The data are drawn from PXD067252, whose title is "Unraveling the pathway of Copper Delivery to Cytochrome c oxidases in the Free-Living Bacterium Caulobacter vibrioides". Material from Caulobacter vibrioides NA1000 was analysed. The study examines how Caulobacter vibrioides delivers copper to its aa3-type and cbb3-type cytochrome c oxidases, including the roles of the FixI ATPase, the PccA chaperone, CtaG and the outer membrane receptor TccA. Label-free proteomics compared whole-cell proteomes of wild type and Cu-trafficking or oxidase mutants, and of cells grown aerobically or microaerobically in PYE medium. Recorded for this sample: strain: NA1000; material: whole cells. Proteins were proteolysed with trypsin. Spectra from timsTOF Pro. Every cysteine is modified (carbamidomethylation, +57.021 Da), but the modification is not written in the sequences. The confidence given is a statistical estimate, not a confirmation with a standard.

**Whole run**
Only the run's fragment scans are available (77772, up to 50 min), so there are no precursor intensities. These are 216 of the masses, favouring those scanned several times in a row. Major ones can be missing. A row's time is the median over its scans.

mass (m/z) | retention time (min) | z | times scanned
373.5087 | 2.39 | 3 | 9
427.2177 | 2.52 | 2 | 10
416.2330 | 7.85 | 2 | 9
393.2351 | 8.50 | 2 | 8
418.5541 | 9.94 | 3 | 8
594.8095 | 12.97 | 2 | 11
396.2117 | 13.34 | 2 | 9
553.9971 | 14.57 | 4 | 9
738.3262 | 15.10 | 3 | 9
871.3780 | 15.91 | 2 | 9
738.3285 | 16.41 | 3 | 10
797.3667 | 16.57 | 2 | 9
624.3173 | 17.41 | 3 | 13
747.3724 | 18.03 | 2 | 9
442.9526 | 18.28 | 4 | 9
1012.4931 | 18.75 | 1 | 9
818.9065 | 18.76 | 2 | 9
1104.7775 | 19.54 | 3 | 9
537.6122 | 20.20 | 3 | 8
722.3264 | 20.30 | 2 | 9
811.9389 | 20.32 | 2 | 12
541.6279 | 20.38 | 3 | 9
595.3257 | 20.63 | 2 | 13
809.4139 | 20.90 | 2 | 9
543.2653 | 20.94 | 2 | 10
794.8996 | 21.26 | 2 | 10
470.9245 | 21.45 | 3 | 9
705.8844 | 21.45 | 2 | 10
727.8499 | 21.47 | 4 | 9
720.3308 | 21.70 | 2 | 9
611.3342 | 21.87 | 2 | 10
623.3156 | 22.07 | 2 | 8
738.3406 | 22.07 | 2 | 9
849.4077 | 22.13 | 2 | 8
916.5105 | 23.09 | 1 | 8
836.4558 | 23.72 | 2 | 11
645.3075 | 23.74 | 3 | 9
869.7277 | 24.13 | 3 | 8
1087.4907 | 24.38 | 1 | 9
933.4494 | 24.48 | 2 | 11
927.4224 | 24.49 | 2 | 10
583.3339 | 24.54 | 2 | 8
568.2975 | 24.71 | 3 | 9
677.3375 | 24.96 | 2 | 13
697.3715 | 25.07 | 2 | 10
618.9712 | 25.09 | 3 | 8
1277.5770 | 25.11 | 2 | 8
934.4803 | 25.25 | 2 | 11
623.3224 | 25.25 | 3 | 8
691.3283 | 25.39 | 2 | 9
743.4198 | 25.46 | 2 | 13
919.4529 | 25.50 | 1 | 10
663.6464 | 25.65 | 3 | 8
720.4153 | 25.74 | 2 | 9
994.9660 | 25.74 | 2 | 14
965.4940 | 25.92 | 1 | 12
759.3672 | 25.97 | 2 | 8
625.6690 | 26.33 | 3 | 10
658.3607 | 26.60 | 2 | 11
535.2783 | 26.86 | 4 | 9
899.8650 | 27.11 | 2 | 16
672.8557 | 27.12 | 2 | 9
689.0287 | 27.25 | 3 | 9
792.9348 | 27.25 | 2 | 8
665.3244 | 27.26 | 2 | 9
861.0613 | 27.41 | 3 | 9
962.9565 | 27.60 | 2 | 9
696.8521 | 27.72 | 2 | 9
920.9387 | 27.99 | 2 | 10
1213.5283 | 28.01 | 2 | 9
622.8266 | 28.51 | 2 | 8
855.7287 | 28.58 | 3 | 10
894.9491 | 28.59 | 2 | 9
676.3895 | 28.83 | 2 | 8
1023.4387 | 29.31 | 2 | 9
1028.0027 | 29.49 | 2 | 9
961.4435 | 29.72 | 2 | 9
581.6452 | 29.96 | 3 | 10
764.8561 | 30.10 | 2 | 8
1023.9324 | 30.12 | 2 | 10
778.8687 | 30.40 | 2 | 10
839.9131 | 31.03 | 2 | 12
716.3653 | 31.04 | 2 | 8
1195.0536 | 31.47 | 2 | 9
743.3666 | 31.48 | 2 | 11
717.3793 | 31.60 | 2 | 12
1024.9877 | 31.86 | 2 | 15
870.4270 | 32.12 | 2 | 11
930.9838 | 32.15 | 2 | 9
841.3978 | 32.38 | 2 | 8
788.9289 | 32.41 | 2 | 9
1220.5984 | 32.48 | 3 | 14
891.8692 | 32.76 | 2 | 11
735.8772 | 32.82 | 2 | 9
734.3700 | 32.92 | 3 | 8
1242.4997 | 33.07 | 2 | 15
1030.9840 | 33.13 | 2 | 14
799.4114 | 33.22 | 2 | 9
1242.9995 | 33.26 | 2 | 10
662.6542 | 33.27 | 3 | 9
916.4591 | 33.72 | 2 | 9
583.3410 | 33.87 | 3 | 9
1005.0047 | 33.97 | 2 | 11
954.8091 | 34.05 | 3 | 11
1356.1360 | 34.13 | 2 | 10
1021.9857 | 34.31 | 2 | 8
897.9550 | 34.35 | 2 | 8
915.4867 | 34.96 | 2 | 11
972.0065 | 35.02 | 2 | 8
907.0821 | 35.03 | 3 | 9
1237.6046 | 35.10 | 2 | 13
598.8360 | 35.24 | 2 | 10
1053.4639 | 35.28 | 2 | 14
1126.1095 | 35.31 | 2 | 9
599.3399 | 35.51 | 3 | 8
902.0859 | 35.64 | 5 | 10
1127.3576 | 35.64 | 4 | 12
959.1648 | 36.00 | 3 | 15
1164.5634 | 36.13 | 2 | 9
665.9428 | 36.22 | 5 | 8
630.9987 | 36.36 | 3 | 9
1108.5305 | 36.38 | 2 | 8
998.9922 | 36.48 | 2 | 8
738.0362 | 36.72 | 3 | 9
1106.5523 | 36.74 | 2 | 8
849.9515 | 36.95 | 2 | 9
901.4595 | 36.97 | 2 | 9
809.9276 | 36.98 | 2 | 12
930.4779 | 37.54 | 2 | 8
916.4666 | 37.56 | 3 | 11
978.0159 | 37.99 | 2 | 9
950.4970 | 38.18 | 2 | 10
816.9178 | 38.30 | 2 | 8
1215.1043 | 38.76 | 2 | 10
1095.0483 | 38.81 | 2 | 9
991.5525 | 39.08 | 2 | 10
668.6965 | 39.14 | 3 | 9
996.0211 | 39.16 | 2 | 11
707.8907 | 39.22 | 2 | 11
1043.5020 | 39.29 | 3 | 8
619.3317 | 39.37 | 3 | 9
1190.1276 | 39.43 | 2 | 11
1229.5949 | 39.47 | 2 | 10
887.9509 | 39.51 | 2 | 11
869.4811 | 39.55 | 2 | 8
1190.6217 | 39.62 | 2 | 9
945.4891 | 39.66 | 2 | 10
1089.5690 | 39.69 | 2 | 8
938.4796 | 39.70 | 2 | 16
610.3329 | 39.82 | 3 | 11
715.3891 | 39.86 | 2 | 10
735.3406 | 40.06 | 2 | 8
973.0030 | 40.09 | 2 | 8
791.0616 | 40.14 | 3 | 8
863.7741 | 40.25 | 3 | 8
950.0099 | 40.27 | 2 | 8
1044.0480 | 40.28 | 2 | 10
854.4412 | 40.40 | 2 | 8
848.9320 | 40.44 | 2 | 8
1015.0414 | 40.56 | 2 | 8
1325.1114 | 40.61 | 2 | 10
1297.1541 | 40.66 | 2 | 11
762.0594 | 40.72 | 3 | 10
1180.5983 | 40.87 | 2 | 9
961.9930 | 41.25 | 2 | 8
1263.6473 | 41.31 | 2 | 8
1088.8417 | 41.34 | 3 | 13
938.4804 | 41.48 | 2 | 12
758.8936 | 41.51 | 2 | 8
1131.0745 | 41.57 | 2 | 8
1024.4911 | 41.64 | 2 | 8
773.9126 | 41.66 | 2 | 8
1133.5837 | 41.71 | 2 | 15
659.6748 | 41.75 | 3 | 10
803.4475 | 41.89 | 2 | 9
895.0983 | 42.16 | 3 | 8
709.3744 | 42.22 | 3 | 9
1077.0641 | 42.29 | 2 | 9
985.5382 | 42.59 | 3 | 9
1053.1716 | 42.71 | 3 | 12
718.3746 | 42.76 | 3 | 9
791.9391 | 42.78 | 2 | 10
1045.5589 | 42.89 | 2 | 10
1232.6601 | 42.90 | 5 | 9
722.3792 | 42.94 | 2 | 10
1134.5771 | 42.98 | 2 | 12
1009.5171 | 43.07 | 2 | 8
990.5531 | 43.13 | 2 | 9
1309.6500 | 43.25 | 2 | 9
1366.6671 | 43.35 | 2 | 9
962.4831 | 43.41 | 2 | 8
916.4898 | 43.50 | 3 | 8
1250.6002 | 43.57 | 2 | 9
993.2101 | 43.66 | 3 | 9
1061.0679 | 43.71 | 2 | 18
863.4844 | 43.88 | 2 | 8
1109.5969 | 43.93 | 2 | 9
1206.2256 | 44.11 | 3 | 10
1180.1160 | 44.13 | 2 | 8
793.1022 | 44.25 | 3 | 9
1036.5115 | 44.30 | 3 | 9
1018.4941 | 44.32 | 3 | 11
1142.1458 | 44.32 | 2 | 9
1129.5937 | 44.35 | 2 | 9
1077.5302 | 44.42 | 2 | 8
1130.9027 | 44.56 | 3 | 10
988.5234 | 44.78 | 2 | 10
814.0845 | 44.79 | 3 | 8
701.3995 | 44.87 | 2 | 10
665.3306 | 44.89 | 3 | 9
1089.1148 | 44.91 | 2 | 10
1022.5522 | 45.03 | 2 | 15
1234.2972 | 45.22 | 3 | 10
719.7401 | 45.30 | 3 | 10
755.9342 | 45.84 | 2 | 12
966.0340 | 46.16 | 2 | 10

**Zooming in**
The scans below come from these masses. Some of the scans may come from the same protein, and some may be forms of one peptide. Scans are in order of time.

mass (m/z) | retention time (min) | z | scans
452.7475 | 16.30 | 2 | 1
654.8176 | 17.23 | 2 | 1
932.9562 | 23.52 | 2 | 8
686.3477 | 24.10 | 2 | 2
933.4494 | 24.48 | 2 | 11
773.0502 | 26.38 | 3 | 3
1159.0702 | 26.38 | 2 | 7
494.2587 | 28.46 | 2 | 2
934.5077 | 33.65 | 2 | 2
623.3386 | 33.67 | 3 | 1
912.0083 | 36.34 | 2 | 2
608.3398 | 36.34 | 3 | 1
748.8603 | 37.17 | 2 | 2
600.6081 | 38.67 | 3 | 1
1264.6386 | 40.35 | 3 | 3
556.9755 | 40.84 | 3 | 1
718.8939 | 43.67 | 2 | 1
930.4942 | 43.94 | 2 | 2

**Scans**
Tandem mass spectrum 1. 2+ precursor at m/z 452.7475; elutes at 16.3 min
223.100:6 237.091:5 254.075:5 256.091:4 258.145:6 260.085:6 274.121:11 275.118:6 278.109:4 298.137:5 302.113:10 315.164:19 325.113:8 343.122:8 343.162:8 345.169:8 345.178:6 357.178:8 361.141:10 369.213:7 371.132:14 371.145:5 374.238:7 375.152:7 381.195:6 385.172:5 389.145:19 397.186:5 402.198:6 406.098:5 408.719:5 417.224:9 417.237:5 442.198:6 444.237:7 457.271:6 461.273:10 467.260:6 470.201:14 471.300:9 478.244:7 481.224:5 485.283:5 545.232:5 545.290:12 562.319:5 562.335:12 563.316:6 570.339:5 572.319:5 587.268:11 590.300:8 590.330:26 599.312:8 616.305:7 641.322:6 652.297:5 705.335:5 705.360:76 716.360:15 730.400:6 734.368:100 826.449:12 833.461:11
Assigned peaks:
- 590.330: y5
- 705.360: y6
- 833.461: y7
- 417.224: y7^2
- 315.164: b3
- 572.319: y5-H2O
- 408.719: y7-NH3^2
- 298.137: b3-NH3
- 444.237: precursor-NH3^2
- 258.145: int(SVA)
- 371.132: int(DWS-H2O)
- 389.145: int(DWS)
Shortlist: {"AKDWSVAK": "probable"}

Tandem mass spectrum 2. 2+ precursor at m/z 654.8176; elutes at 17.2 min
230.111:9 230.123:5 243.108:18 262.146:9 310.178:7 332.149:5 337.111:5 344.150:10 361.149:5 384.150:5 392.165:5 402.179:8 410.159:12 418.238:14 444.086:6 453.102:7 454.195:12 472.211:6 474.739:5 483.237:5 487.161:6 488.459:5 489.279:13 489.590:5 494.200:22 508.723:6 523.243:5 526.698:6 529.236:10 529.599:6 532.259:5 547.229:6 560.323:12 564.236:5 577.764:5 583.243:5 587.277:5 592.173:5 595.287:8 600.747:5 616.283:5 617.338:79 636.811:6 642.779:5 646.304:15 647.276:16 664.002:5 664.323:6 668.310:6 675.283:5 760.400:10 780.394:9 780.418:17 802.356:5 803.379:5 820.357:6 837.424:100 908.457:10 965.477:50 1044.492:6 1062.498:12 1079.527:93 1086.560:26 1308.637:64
Assigned peaks:
- 262.146: y2
- 418.238: y4
- 489.279: y5
- 560.323: y6
- 617.338: y7
- 780.394: y8
- 837.424: y9
- 908.457: y10
- 965.477: y11
- 483.237: y11^2
- 1079.527: y12
- 230.111: b2
- 344.150: b3
- 472.211: b5
- 529.236: b6
- 820.357: b9
- 474.739: y11-NH3^2
- 1062.498: y12-NH3
- 595.287: y13-H2O^2
- 384.150: b4-NH3
- 675.283: b7-NH3
- 802.356: b9-H2O
- 646.304: precursor-NH3^2
- 243.108: int(QN)
Shortlist: {"TQNGAGYGAAGVSR": "secure"}

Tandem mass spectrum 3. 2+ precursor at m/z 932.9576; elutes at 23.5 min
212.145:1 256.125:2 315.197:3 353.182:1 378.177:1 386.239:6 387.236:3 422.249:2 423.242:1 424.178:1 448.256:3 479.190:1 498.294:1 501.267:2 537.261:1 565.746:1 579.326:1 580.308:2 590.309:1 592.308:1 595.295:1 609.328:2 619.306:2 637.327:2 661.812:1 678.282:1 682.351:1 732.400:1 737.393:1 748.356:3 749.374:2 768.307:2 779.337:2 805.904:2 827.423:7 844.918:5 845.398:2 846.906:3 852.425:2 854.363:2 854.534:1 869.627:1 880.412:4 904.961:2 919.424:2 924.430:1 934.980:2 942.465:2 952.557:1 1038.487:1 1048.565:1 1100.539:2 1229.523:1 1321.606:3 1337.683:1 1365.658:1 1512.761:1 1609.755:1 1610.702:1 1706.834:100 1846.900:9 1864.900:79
Assigned peaks:
- 315.197: y3
- 386.239: y4
- 501.267: y5
- 827.423: y9
- 942.465: y10
- 1100.539: y12
- 1609.755: y17
- 1706.834: y18
- 256.125: b3
- 353.182: b4
- 580.308: b6
- 637.327: b7
- 852.425: b9
- 1038.487: b11
- 844.918: y18-H2O^2
- 845.398: y18-NH3^2
- 448.256: b5-H2O
- 748.356: b8-NH3
- 924.430: precursor-NH3^2
- 1864.900: precursor
Shortlist: {"GTPPLNGQSADGPTADAPAK": "secure"}

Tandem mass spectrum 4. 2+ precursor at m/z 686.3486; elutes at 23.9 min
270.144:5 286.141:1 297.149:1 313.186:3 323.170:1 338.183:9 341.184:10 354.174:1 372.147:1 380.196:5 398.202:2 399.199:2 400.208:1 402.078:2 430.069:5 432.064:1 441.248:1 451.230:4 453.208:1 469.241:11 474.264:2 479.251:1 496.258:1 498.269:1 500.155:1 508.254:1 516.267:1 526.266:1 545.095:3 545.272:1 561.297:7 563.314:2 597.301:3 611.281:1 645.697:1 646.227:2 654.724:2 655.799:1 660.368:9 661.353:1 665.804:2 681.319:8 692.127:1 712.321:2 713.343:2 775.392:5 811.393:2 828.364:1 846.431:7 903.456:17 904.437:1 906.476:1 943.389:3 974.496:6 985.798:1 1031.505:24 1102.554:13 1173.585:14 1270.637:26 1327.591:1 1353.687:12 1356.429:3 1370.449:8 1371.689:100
Assigned peaks:
- 474.264: y4
- 561.297: y5
- 660.368: y6
- 775.392: y7
- 846.431: y8
- 903.456: y9
- 974.496: y10
- 1031.505: y11
- 516.267: y11^2
- 1102.554: y12
- 1173.585: y13
- 1270.637: y14
- 270.144: b3
- 341.184: b4
- 398.202: b5
- 469.241: b6
- 526.266: b7
- 597.301: b8
- 712.321: b9
- 811.393: b10
- 323.170: b4-H2O
- 380.196: b5-H2O
- 451.230: b6-H2O
- 508.254: b7-H2O
- 313.186: a4
- 441.248: a6
- 498.269: a7
- 1371.689: precursor
- 286.141: int(ADV)
Shortlist: {"TPAAGAGADVSGIER": "secure"}

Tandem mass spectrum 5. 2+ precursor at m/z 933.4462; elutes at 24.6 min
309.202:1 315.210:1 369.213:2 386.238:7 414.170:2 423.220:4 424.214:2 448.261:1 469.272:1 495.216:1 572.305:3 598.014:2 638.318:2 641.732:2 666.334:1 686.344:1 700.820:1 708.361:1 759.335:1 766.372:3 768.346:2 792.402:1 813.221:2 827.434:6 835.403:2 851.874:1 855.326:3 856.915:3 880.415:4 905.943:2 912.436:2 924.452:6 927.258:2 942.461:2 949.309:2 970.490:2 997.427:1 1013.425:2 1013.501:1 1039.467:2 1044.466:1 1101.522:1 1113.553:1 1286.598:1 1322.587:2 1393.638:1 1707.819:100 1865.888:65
Against scan 3, this peptide measures about 0.98 Da heavier. The peaks in common include that scan's y4, y9 and y10. Shifted by that mass: that scan's b7 to 638.318, b11 to 1039.467, y18 to 1707.819.
Assigned peaks:
- 386.238: y4
- 572.305: y6
- 827.434: y9
- 942.461: y10
- 1013.501: y11
- 700.820: y15^2
- 1707.819: y18
- 638.318: b7
- 766.372: b8
- 924.452: b10
- 1039.467: b11
- 369.213: y4-NH3
- 448.261: b5-H2O
- 835.403: b9-H2O
- 1865.888: precursor
Shortlist: {"GTPPLN(+0.98)GQSADGPTADAPAK": "favoured", "GTPPLNGQ(+0.98)SADGPTADAPAK": "outside chance"}
These differ only in where the modification sits.

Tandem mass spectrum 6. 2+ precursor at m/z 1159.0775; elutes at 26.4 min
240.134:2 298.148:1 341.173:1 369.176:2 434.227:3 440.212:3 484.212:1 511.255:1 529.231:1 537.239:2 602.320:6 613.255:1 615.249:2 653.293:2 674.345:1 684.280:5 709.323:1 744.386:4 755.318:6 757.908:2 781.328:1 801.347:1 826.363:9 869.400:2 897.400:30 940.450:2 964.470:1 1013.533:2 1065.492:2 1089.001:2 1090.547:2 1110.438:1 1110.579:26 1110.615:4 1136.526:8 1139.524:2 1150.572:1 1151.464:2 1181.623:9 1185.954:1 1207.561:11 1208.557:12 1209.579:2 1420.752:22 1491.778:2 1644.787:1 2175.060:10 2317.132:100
Assigned peaks:
- 434.227: y4
- 602.320: y6
- 744.386: y8
- 1013.533: y11
- 1110.579: y12
- 1181.623: y13
- 1420.752: y16
- 1491.778: y17
- 2175.060: y24
- 240.134: b3
- 440.212: b5
- 511.255: b6
- 755.318: b8
- 826.363: b9
- 897.400: b10
- 1065.492: b12
- 1136.526: b13
- 1207.561: b14
- 1644.787: b19
- 869.400: a10
- 1150.572: precursor-NH3^2
- 2317.132: precursor
- 369.176: int(APAE)
- 1208.557: b14 13C
Shortlist: {"AAPAEADEAAPAAAPPTAAAPAASEK": "secure"}

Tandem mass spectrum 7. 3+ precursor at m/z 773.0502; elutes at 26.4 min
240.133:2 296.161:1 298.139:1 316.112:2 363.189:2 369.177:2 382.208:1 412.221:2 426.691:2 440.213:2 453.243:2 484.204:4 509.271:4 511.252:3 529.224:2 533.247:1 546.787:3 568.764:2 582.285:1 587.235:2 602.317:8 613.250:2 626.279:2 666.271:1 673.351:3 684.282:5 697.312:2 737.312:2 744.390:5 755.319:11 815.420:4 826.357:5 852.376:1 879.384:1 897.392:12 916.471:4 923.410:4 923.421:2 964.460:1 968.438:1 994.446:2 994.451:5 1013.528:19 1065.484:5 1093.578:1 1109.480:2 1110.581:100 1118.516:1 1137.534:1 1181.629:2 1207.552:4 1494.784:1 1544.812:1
The same neutral mass as scan 6, in a different charge state and at about the same time. Recurring here: that scan's b10, b12, b14, y6, y8, y11, y12 and y13.
Assigned peaks:
- 363.189: y3
- 602.317: y6
- 673.351: y7
- 744.390: y8
- 815.420: y9
- 916.471: y10
- 1013.528: y11
- 1110.581: y12
- 1181.629: y13
- 240.133: b3
- 440.213: b5
- 511.252: b6
- 626.279: b7
- 755.319: b8
- 826.357: b9
- 897.392: b10
- 994.446: b11
- 1065.484: b12
- 1207.552: b14
- 546.787: y12-H2O^2
- 1544.812: y18-H2O
- 737.312: b8-H2O
- 879.384: b10-H2O
- 1118.516: b13-H2O
- 412.221: a5
- 296.161: int(PPT)
- 298.139: int(PAE)
- 316.112: int(EAD)
- 369.177: int(APAE)
- 484.204: int(PAEAD)
- 509.271: int(PPTAAA)
- 613.250: int(PAEADE)
Shortlist: {"AAPAEADEAAPAAAPPTAAAPAASEK": "secure"}

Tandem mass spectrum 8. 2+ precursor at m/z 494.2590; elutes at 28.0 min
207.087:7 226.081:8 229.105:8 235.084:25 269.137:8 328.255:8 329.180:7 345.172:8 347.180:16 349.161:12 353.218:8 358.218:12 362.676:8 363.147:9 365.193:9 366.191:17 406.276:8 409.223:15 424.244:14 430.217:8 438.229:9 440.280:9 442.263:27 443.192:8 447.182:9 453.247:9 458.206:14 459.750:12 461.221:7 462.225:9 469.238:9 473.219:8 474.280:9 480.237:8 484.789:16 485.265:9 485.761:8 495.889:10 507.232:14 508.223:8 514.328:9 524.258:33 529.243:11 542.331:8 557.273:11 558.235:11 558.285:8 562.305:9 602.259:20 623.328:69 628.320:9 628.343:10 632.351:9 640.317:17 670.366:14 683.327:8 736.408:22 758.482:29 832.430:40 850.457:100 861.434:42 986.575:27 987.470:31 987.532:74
Assigned peaks:
- 524.258: y3
- 623.328: y4
- 736.408: y5
- 850.457: y6
- 365.193: b3
- 507.232: y3-NH3
- 235.084: b2-NH3
- 347.180: b3-H2O
- 562.305: int(LVYW)
Shortlist: {"HNLVYWR": "secure"}

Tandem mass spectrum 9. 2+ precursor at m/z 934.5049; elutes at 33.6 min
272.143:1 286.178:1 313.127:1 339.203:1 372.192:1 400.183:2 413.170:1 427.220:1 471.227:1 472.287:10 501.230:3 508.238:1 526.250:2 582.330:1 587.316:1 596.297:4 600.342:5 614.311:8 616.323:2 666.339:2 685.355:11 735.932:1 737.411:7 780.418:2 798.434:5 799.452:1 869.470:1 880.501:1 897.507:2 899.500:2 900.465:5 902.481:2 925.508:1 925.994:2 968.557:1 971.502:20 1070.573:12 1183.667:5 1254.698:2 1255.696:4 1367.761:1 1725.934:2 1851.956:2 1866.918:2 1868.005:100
Assigned peaks:
- 472.287: y4
- 600.342: y5
- 737.411: y6
- 900.465: y7
- 971.502: y8
- 1070.573: y9
- 1183.667: y10
- 1254.698: y11
- 1367.761: y12
- 799.452: y14^2
- 1725.934: y15
- 400.183: b4
- 501.230: b5
- 614.311: b6
- 685.355: b7
- 798.434: b8
- 897.507: b9
- 968.557: b10
- 582.330: y5-H2O
- 596.297: b6-H2O
- 780.418: b8-H2O
- 925.508: precursor-H2O^2
- 925.994: precursor-NH3^2
- 1868.005: precursor
- 286.178: int(TLA)
Shortlist: {"AAQETLAIVAYHQPVTR": "secure"}

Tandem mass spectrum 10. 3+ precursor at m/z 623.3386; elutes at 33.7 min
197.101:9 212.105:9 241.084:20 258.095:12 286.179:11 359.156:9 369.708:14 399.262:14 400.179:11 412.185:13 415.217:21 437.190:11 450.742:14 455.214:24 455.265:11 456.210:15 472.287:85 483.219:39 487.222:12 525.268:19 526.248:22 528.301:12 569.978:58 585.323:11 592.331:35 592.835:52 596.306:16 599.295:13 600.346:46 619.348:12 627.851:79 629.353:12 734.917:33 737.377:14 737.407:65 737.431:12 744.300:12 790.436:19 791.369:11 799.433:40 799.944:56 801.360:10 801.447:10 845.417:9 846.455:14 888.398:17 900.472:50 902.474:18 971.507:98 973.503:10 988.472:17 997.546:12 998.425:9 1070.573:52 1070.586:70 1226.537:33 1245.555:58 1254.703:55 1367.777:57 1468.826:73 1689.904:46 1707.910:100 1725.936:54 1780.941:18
Same neutral mass as scan 9, in a different charge state and at about the same time. The peaks in common include that scan's y5, y6, y7, y8, y9, y11, y12 and y15.
Assigned peaks:
- 472.287: y4
- 600.346: y5
- 737.407: y6
- 900.472: y7
- 450.742: y7^2
- 971.507: y8
- 1070.573: y9
- 592.331: y10^2
- 1254.703: y11
- 627.851: y11^2
- 1367.777: y12
- 1468.826: y13
- 734.917: y13^2
- 799.433: y14^2
- 1725.936: y15
- 400.179: b4
- 455.265: y4-NH3
- 790.436: y14-H2O^2
- 1707.910: y15-H2O
- 483.219: b5-H2O
- 596.306: b6-H2O
- 359.156: int(QET)
- 399.262: int(TLAI)
- 415.217: int(ETLA)
Shortlist: {"AAQETLAIVAYHQPVTR": "secure"}

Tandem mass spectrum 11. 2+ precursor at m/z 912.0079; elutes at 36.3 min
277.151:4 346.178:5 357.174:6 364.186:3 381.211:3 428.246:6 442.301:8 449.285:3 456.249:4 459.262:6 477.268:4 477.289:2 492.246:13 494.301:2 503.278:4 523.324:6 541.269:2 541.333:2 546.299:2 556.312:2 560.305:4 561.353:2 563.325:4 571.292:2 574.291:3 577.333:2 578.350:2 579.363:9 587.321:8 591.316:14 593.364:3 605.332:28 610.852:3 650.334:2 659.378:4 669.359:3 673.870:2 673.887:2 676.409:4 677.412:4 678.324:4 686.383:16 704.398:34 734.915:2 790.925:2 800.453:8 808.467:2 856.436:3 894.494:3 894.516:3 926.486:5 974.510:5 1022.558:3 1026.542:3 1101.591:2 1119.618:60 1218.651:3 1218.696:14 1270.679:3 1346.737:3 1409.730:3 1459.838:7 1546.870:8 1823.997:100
Assigned peaks:
- 442.301: y4
- 579.363: y5
- 894.494: y8
- 1022.558: y10
- 1119.618: y11
- 560.305: y11^2
- 1218.696: y12
- 1346.737: y13
- 673.870: y13^2
- 1459.838: y14
- 1546.870: y15
- 277.151: b2
- 364.186: b3
- 477.268: b4
- 605.332: b5
- 704.398: b6
- 503.278: y10-NH3^2
- 1101.591: y11-H2O
- 346.178: b3-H2O
- 459.262: b4-H2O
- 587.321: b5-H2O
- 686.383: b6-H2O
- 577.333: a5
- 428.246: int(SLQV)
- 492.246: int(YSLQ)
Shortlist: {"IYSLQVPAGSLDHPVVK": "secure"}

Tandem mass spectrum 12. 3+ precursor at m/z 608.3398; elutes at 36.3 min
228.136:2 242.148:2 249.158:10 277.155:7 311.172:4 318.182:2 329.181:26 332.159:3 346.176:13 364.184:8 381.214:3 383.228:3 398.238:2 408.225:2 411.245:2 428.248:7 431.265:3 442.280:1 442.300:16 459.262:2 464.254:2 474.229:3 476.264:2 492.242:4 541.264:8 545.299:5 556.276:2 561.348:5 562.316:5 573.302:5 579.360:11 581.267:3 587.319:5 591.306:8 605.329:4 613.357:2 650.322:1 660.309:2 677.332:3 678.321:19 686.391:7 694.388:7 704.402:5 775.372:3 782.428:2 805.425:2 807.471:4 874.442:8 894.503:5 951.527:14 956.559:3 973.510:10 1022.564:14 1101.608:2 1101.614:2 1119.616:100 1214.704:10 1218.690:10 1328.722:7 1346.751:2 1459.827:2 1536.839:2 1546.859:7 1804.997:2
The same neutral mass as scan 11, in a different charge state and at about the same time. The peaks in common include that scan's y5, y8, y10, y11, y12, y13, y14 and y15.
Assigned peaks:
- 442.300: y4
- 579.360: y5
- 694.388: y6
- 807.471: y7
- 894.503: y8
- 951.527: y9
- 476.264: y9^2
- 1022.564: y10
- 1119.616: y11
- 1218.690: y12
- 1346.751: y13
- 1459.827: y14
- 1546.859: y15
- 277.155: b2
- 364.184: b3
- 605.329: b5
- 704.402: b6
- 1101.608: y11-H2O
- 1328.722: y13-H2O
- 346.176: b3-H2O
- 459.262: b4-H2O
- 587.319: b5-H2O
- 686.391: b6-H2O
- 249.158: a2
- 228.136: int(QV)
- 242.148: int(LQ)
- 311.172: int(SLQ-H2O)
- 329.181: int(SLQ)
- 428.248: int(SLQV)
- 492.242: int(YSLQ)
- 541.264: int(PAGSLD)
Shortlist: {"IYSLQVPAGSLDHPVVK": "secure"}

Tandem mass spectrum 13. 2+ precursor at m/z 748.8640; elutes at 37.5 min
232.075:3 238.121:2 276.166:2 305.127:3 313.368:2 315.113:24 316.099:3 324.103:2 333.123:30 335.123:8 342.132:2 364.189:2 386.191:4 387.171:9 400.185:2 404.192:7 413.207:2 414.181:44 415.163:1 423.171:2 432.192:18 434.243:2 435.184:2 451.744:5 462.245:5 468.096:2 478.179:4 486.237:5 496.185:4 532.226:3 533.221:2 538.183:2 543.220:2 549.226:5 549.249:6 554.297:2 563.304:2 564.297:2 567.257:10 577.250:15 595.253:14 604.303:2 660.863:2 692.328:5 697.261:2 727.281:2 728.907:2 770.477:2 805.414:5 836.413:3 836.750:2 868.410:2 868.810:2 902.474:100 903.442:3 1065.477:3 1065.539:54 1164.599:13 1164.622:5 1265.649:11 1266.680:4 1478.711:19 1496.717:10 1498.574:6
Assigned peaks:
- 276.166: y2
- 462.245: y3
- 563.304: y4
- 692.328: y5
- 805.414: y6
- 902.474: y7
- 451.744: y7^2
- 1065.539: y8
- 1164.599: y9
- 1265.649: y10
- 232.075: b2
- 333.123: b3
- 432.192: b4
- 595.253: b5
- 315.113: b3-H2O
- 414.181: b4-H2O
- 577.250: b5-H2O
- 305.127: a3
- 567.257: a5
- 1496.717: precursor
- 364.189: int(TVY)
Shortlist: {"CATVYPIETWTR": "secure"}

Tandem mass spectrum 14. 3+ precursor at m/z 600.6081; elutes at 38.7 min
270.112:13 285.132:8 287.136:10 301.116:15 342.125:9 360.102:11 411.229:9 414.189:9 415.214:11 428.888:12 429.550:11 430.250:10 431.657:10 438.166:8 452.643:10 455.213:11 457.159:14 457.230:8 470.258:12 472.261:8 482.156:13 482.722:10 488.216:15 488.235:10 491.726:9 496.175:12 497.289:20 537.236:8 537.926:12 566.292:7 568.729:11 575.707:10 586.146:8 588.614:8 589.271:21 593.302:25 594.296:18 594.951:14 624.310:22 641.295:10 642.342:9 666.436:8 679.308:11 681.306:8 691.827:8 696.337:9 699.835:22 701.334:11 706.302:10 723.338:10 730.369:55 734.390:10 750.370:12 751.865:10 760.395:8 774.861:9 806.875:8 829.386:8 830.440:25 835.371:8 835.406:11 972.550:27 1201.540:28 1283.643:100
Assigned peaks:
- 593.302: y5
- 730.369: y6
- 415.214: y7^2
- 1283.643: y11
- 699.835: y12^2
- 750.370: y13^2
- 301.116: b3
- 287.136: int(GQT)
- 455.213: int(PEDL)
- 457.159: int(DPED)
- 457.230: int(EDLV)
Shortlist: {"DGQTDPEDLVHEAFAR": "probable"}

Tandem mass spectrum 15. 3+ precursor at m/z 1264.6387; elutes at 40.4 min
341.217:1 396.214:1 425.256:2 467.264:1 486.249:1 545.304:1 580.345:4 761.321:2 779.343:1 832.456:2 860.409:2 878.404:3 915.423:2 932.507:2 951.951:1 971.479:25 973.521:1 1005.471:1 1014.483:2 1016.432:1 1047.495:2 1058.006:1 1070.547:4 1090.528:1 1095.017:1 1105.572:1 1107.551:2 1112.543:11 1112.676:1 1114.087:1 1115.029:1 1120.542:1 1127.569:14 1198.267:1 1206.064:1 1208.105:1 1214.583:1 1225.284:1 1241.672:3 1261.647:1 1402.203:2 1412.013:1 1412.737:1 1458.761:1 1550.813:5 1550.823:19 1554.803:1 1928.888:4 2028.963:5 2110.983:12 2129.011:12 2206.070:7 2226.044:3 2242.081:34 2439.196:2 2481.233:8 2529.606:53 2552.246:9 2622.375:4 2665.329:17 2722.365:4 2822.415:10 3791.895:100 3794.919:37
Assigned peaks:
- 545.304: y4
- 971.479: y8
- 486.249: y8^2
- 1070.547: y9
- 1127.569: y10
- 1550.813: y15
- 832.456: y16^2
- 932.507: y18^2
- 1261.647: y26^2
- 779.343: b8
- 878.404: b9
- 915.423: b20^2
- 1928.888: b21
- 1014.483: b22^2
- 2129.011: b23
- 2242.081: b24
- 2481.233: b27
- 2552.246: b28
- 2665.329: b29
- 2722.365: b30
- 973.521: y19-NH3^2
- 761.321: b8-H2O
- 860.409: b9-H2O
- 1005.471: b22-H2O^2
- 2110.983: b23-H2O
- 1402.203: b31-H2O^2
- 3791.895: precursor
- 341.217: int(AIGV)
Shortlist: {"SISTSDSTVPHTGGTASGEGVVTIPAAAIGVPEAEQLER": "probable"}

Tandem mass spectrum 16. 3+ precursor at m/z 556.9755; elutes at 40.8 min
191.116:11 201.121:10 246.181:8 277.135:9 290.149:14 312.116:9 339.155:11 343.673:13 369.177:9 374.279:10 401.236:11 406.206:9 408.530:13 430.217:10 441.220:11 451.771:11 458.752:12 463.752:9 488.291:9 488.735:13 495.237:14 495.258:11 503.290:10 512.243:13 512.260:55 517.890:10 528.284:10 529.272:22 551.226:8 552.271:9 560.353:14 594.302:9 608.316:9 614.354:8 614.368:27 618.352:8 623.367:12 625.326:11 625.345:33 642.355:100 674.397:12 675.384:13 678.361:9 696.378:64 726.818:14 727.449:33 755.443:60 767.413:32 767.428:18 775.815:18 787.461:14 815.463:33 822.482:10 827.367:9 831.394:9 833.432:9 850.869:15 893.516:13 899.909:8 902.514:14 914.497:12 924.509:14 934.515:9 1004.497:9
Assigned peaks:
- 441.220: y3
- 512.260: y4
- 625.345: y5
- 696.378: y6
- 767.413: y7
- 914.497: y8
- 529.272: b5
- 642.355: b6
- 755.443: b7
- 902.514: b8
- 495.237: y4-NH3
- 608.316: y5-NH3
- 678.361: y6-H2O
- 512.243: b5-NH3
- 625.326: b6-NH3
- 727.449: a7
- 290.149: int(FAA)
Shortlist: {"DRTGVLIFAALAEHR": "secure"}

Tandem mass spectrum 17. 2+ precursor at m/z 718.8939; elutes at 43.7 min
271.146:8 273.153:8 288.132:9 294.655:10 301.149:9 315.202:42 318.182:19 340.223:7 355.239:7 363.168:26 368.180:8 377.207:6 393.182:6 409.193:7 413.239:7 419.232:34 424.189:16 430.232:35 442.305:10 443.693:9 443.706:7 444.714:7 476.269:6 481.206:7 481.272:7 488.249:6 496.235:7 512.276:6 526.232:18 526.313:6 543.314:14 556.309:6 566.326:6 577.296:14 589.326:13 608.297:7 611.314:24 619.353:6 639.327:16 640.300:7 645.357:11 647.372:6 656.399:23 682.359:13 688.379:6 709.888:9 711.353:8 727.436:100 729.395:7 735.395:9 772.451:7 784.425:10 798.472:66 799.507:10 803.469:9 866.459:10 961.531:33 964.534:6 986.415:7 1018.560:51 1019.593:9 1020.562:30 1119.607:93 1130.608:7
Assigned peaks:
- 315.202: y3
- 430.232: y4
- 543.314: y5
- 656.399: y6
- 727.436: y7
- 798.472: y8
- 961.531: y9
- 481.272: y9^2
- 1018.560: y10
- 1119.607: y11
- 318.182: b3
- 419.232: b4
- 709.888: precursor-H2O^2
- 363.168: int(GYAA)
- 413.239: int(ALLD)
Shortlist: {"GFITGYAALLDPAK": "secure"}

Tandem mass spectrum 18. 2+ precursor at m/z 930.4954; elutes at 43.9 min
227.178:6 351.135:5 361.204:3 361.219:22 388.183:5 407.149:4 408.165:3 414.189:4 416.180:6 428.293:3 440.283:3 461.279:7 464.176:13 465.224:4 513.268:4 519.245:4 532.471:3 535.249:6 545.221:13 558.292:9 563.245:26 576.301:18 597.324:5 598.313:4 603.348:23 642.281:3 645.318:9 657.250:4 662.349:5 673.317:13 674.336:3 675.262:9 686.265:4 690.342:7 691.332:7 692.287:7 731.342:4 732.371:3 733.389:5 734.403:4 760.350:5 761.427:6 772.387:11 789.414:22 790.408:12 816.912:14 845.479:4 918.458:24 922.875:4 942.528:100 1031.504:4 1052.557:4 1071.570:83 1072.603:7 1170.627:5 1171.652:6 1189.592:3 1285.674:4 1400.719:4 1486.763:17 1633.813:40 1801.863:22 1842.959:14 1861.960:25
Assigned peaks:
- 361.219: y3
- 603.348: y5
- 845.479: y7
- 942.528: y8
- 1071.570: y9
- 1170.627: y10
- 1486.763: y13
- 1633.813: y14
- 227.178: b2
- 461.279: b4
- 576.301: b5
- 690.342: b6
- 789.414: b7
- 918.458: b8
- 558.292: b5-H2O
- 673.317: b6-NH3
- 772.387: b7-NH3
- 662.349: a6
- 416.180: int(SDNV)
- 464.176: int(FSDN)
Shortlist: {"LIFSDNVEPLEEISVR": "secure"}

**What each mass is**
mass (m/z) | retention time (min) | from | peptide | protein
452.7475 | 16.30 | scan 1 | AKDWSVAK | Carboxypeptidase Q (A0A0H3CB13)
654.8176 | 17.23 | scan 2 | TQNGAGYGAAGVSR | Carboxypeptidase Q (A0A0H3CB13)
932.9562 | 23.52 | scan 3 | GTPPLNGQSADGPTADAPAK | Uncharacterized protein (A0A0H3C5I4)
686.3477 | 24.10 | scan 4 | TPAAGAGADVSGIER | Carboxypeptidase Q (A0A0H3CB13)
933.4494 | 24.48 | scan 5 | GTPPLN(+0.98)GQSADGPTADAPAK (site uncertain) | Uncharacterized protein (A0A0H3C5I4)
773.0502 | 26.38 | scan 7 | AAPAEADEAAPAAAPPTAAAPAASEK | Uncharacterized protein (A0A0H3C5I4)
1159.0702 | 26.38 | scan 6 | AAPAEADEAAPAAAPPTAAAPAASEK | Uncharacterized protein (A0A0H3C5I4)
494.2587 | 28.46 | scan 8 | HNLVYWR | Heme chaperone HemW (A0A0H3C631)
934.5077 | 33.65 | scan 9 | AAQETLAIVAYHQPVTR | scpB
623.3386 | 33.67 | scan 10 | AAQETLAIVAYHQPVTR | scpB
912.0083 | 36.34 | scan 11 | IYSLQVPAGSLDHPVVK | Carboxypeptidase Q (A0A0H3CB13)
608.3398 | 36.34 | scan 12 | IYSLQVPAGSLDHPVVK | Carboxypeptidase Q (A0A0H3CB13)
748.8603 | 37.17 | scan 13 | CATVYPIETWTR | Uncharacterized protein (A0A0H3C5I4)
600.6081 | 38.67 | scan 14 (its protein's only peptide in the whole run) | DGQTDPEDLVHEAFAR | RNA polymerase ECF-type sigma factor (A0A0H3C6Z8) (rests on one peptide)
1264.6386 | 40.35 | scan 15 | SISTSDSTVPHTGGTASGEGVVTIPAAAIGVPEAEQLER | Carboxypeptidase Q (A0A0H3CB13)
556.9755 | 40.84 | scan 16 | DRTGVLIFAALAEHR | TPM domain-containing protein (Q9A2U9)
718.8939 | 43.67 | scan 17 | GFITGYAALLDPAK | putR
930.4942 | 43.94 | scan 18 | LIFSDNVEPLEEISVR | RNA polymerase sigma factor (A0A0H3C794)

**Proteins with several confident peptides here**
- Scans 1, 2, 4, 11, 12 and 15: 5 peptides of Carboxypeptidase Q (CCNA_02627, A0A0H3CB13). These scans cover residues 66-73, 160-173, 192-230, 355-371 and 387-401 of its 467 residues.
- Scans 3, 5, 6, 7 and 13: 3 peptides of Uncharacterized protein (CCNA_00765, A0A0H3C5I4). These scans cover residues 35-46 and 50-95 of its 96 residues.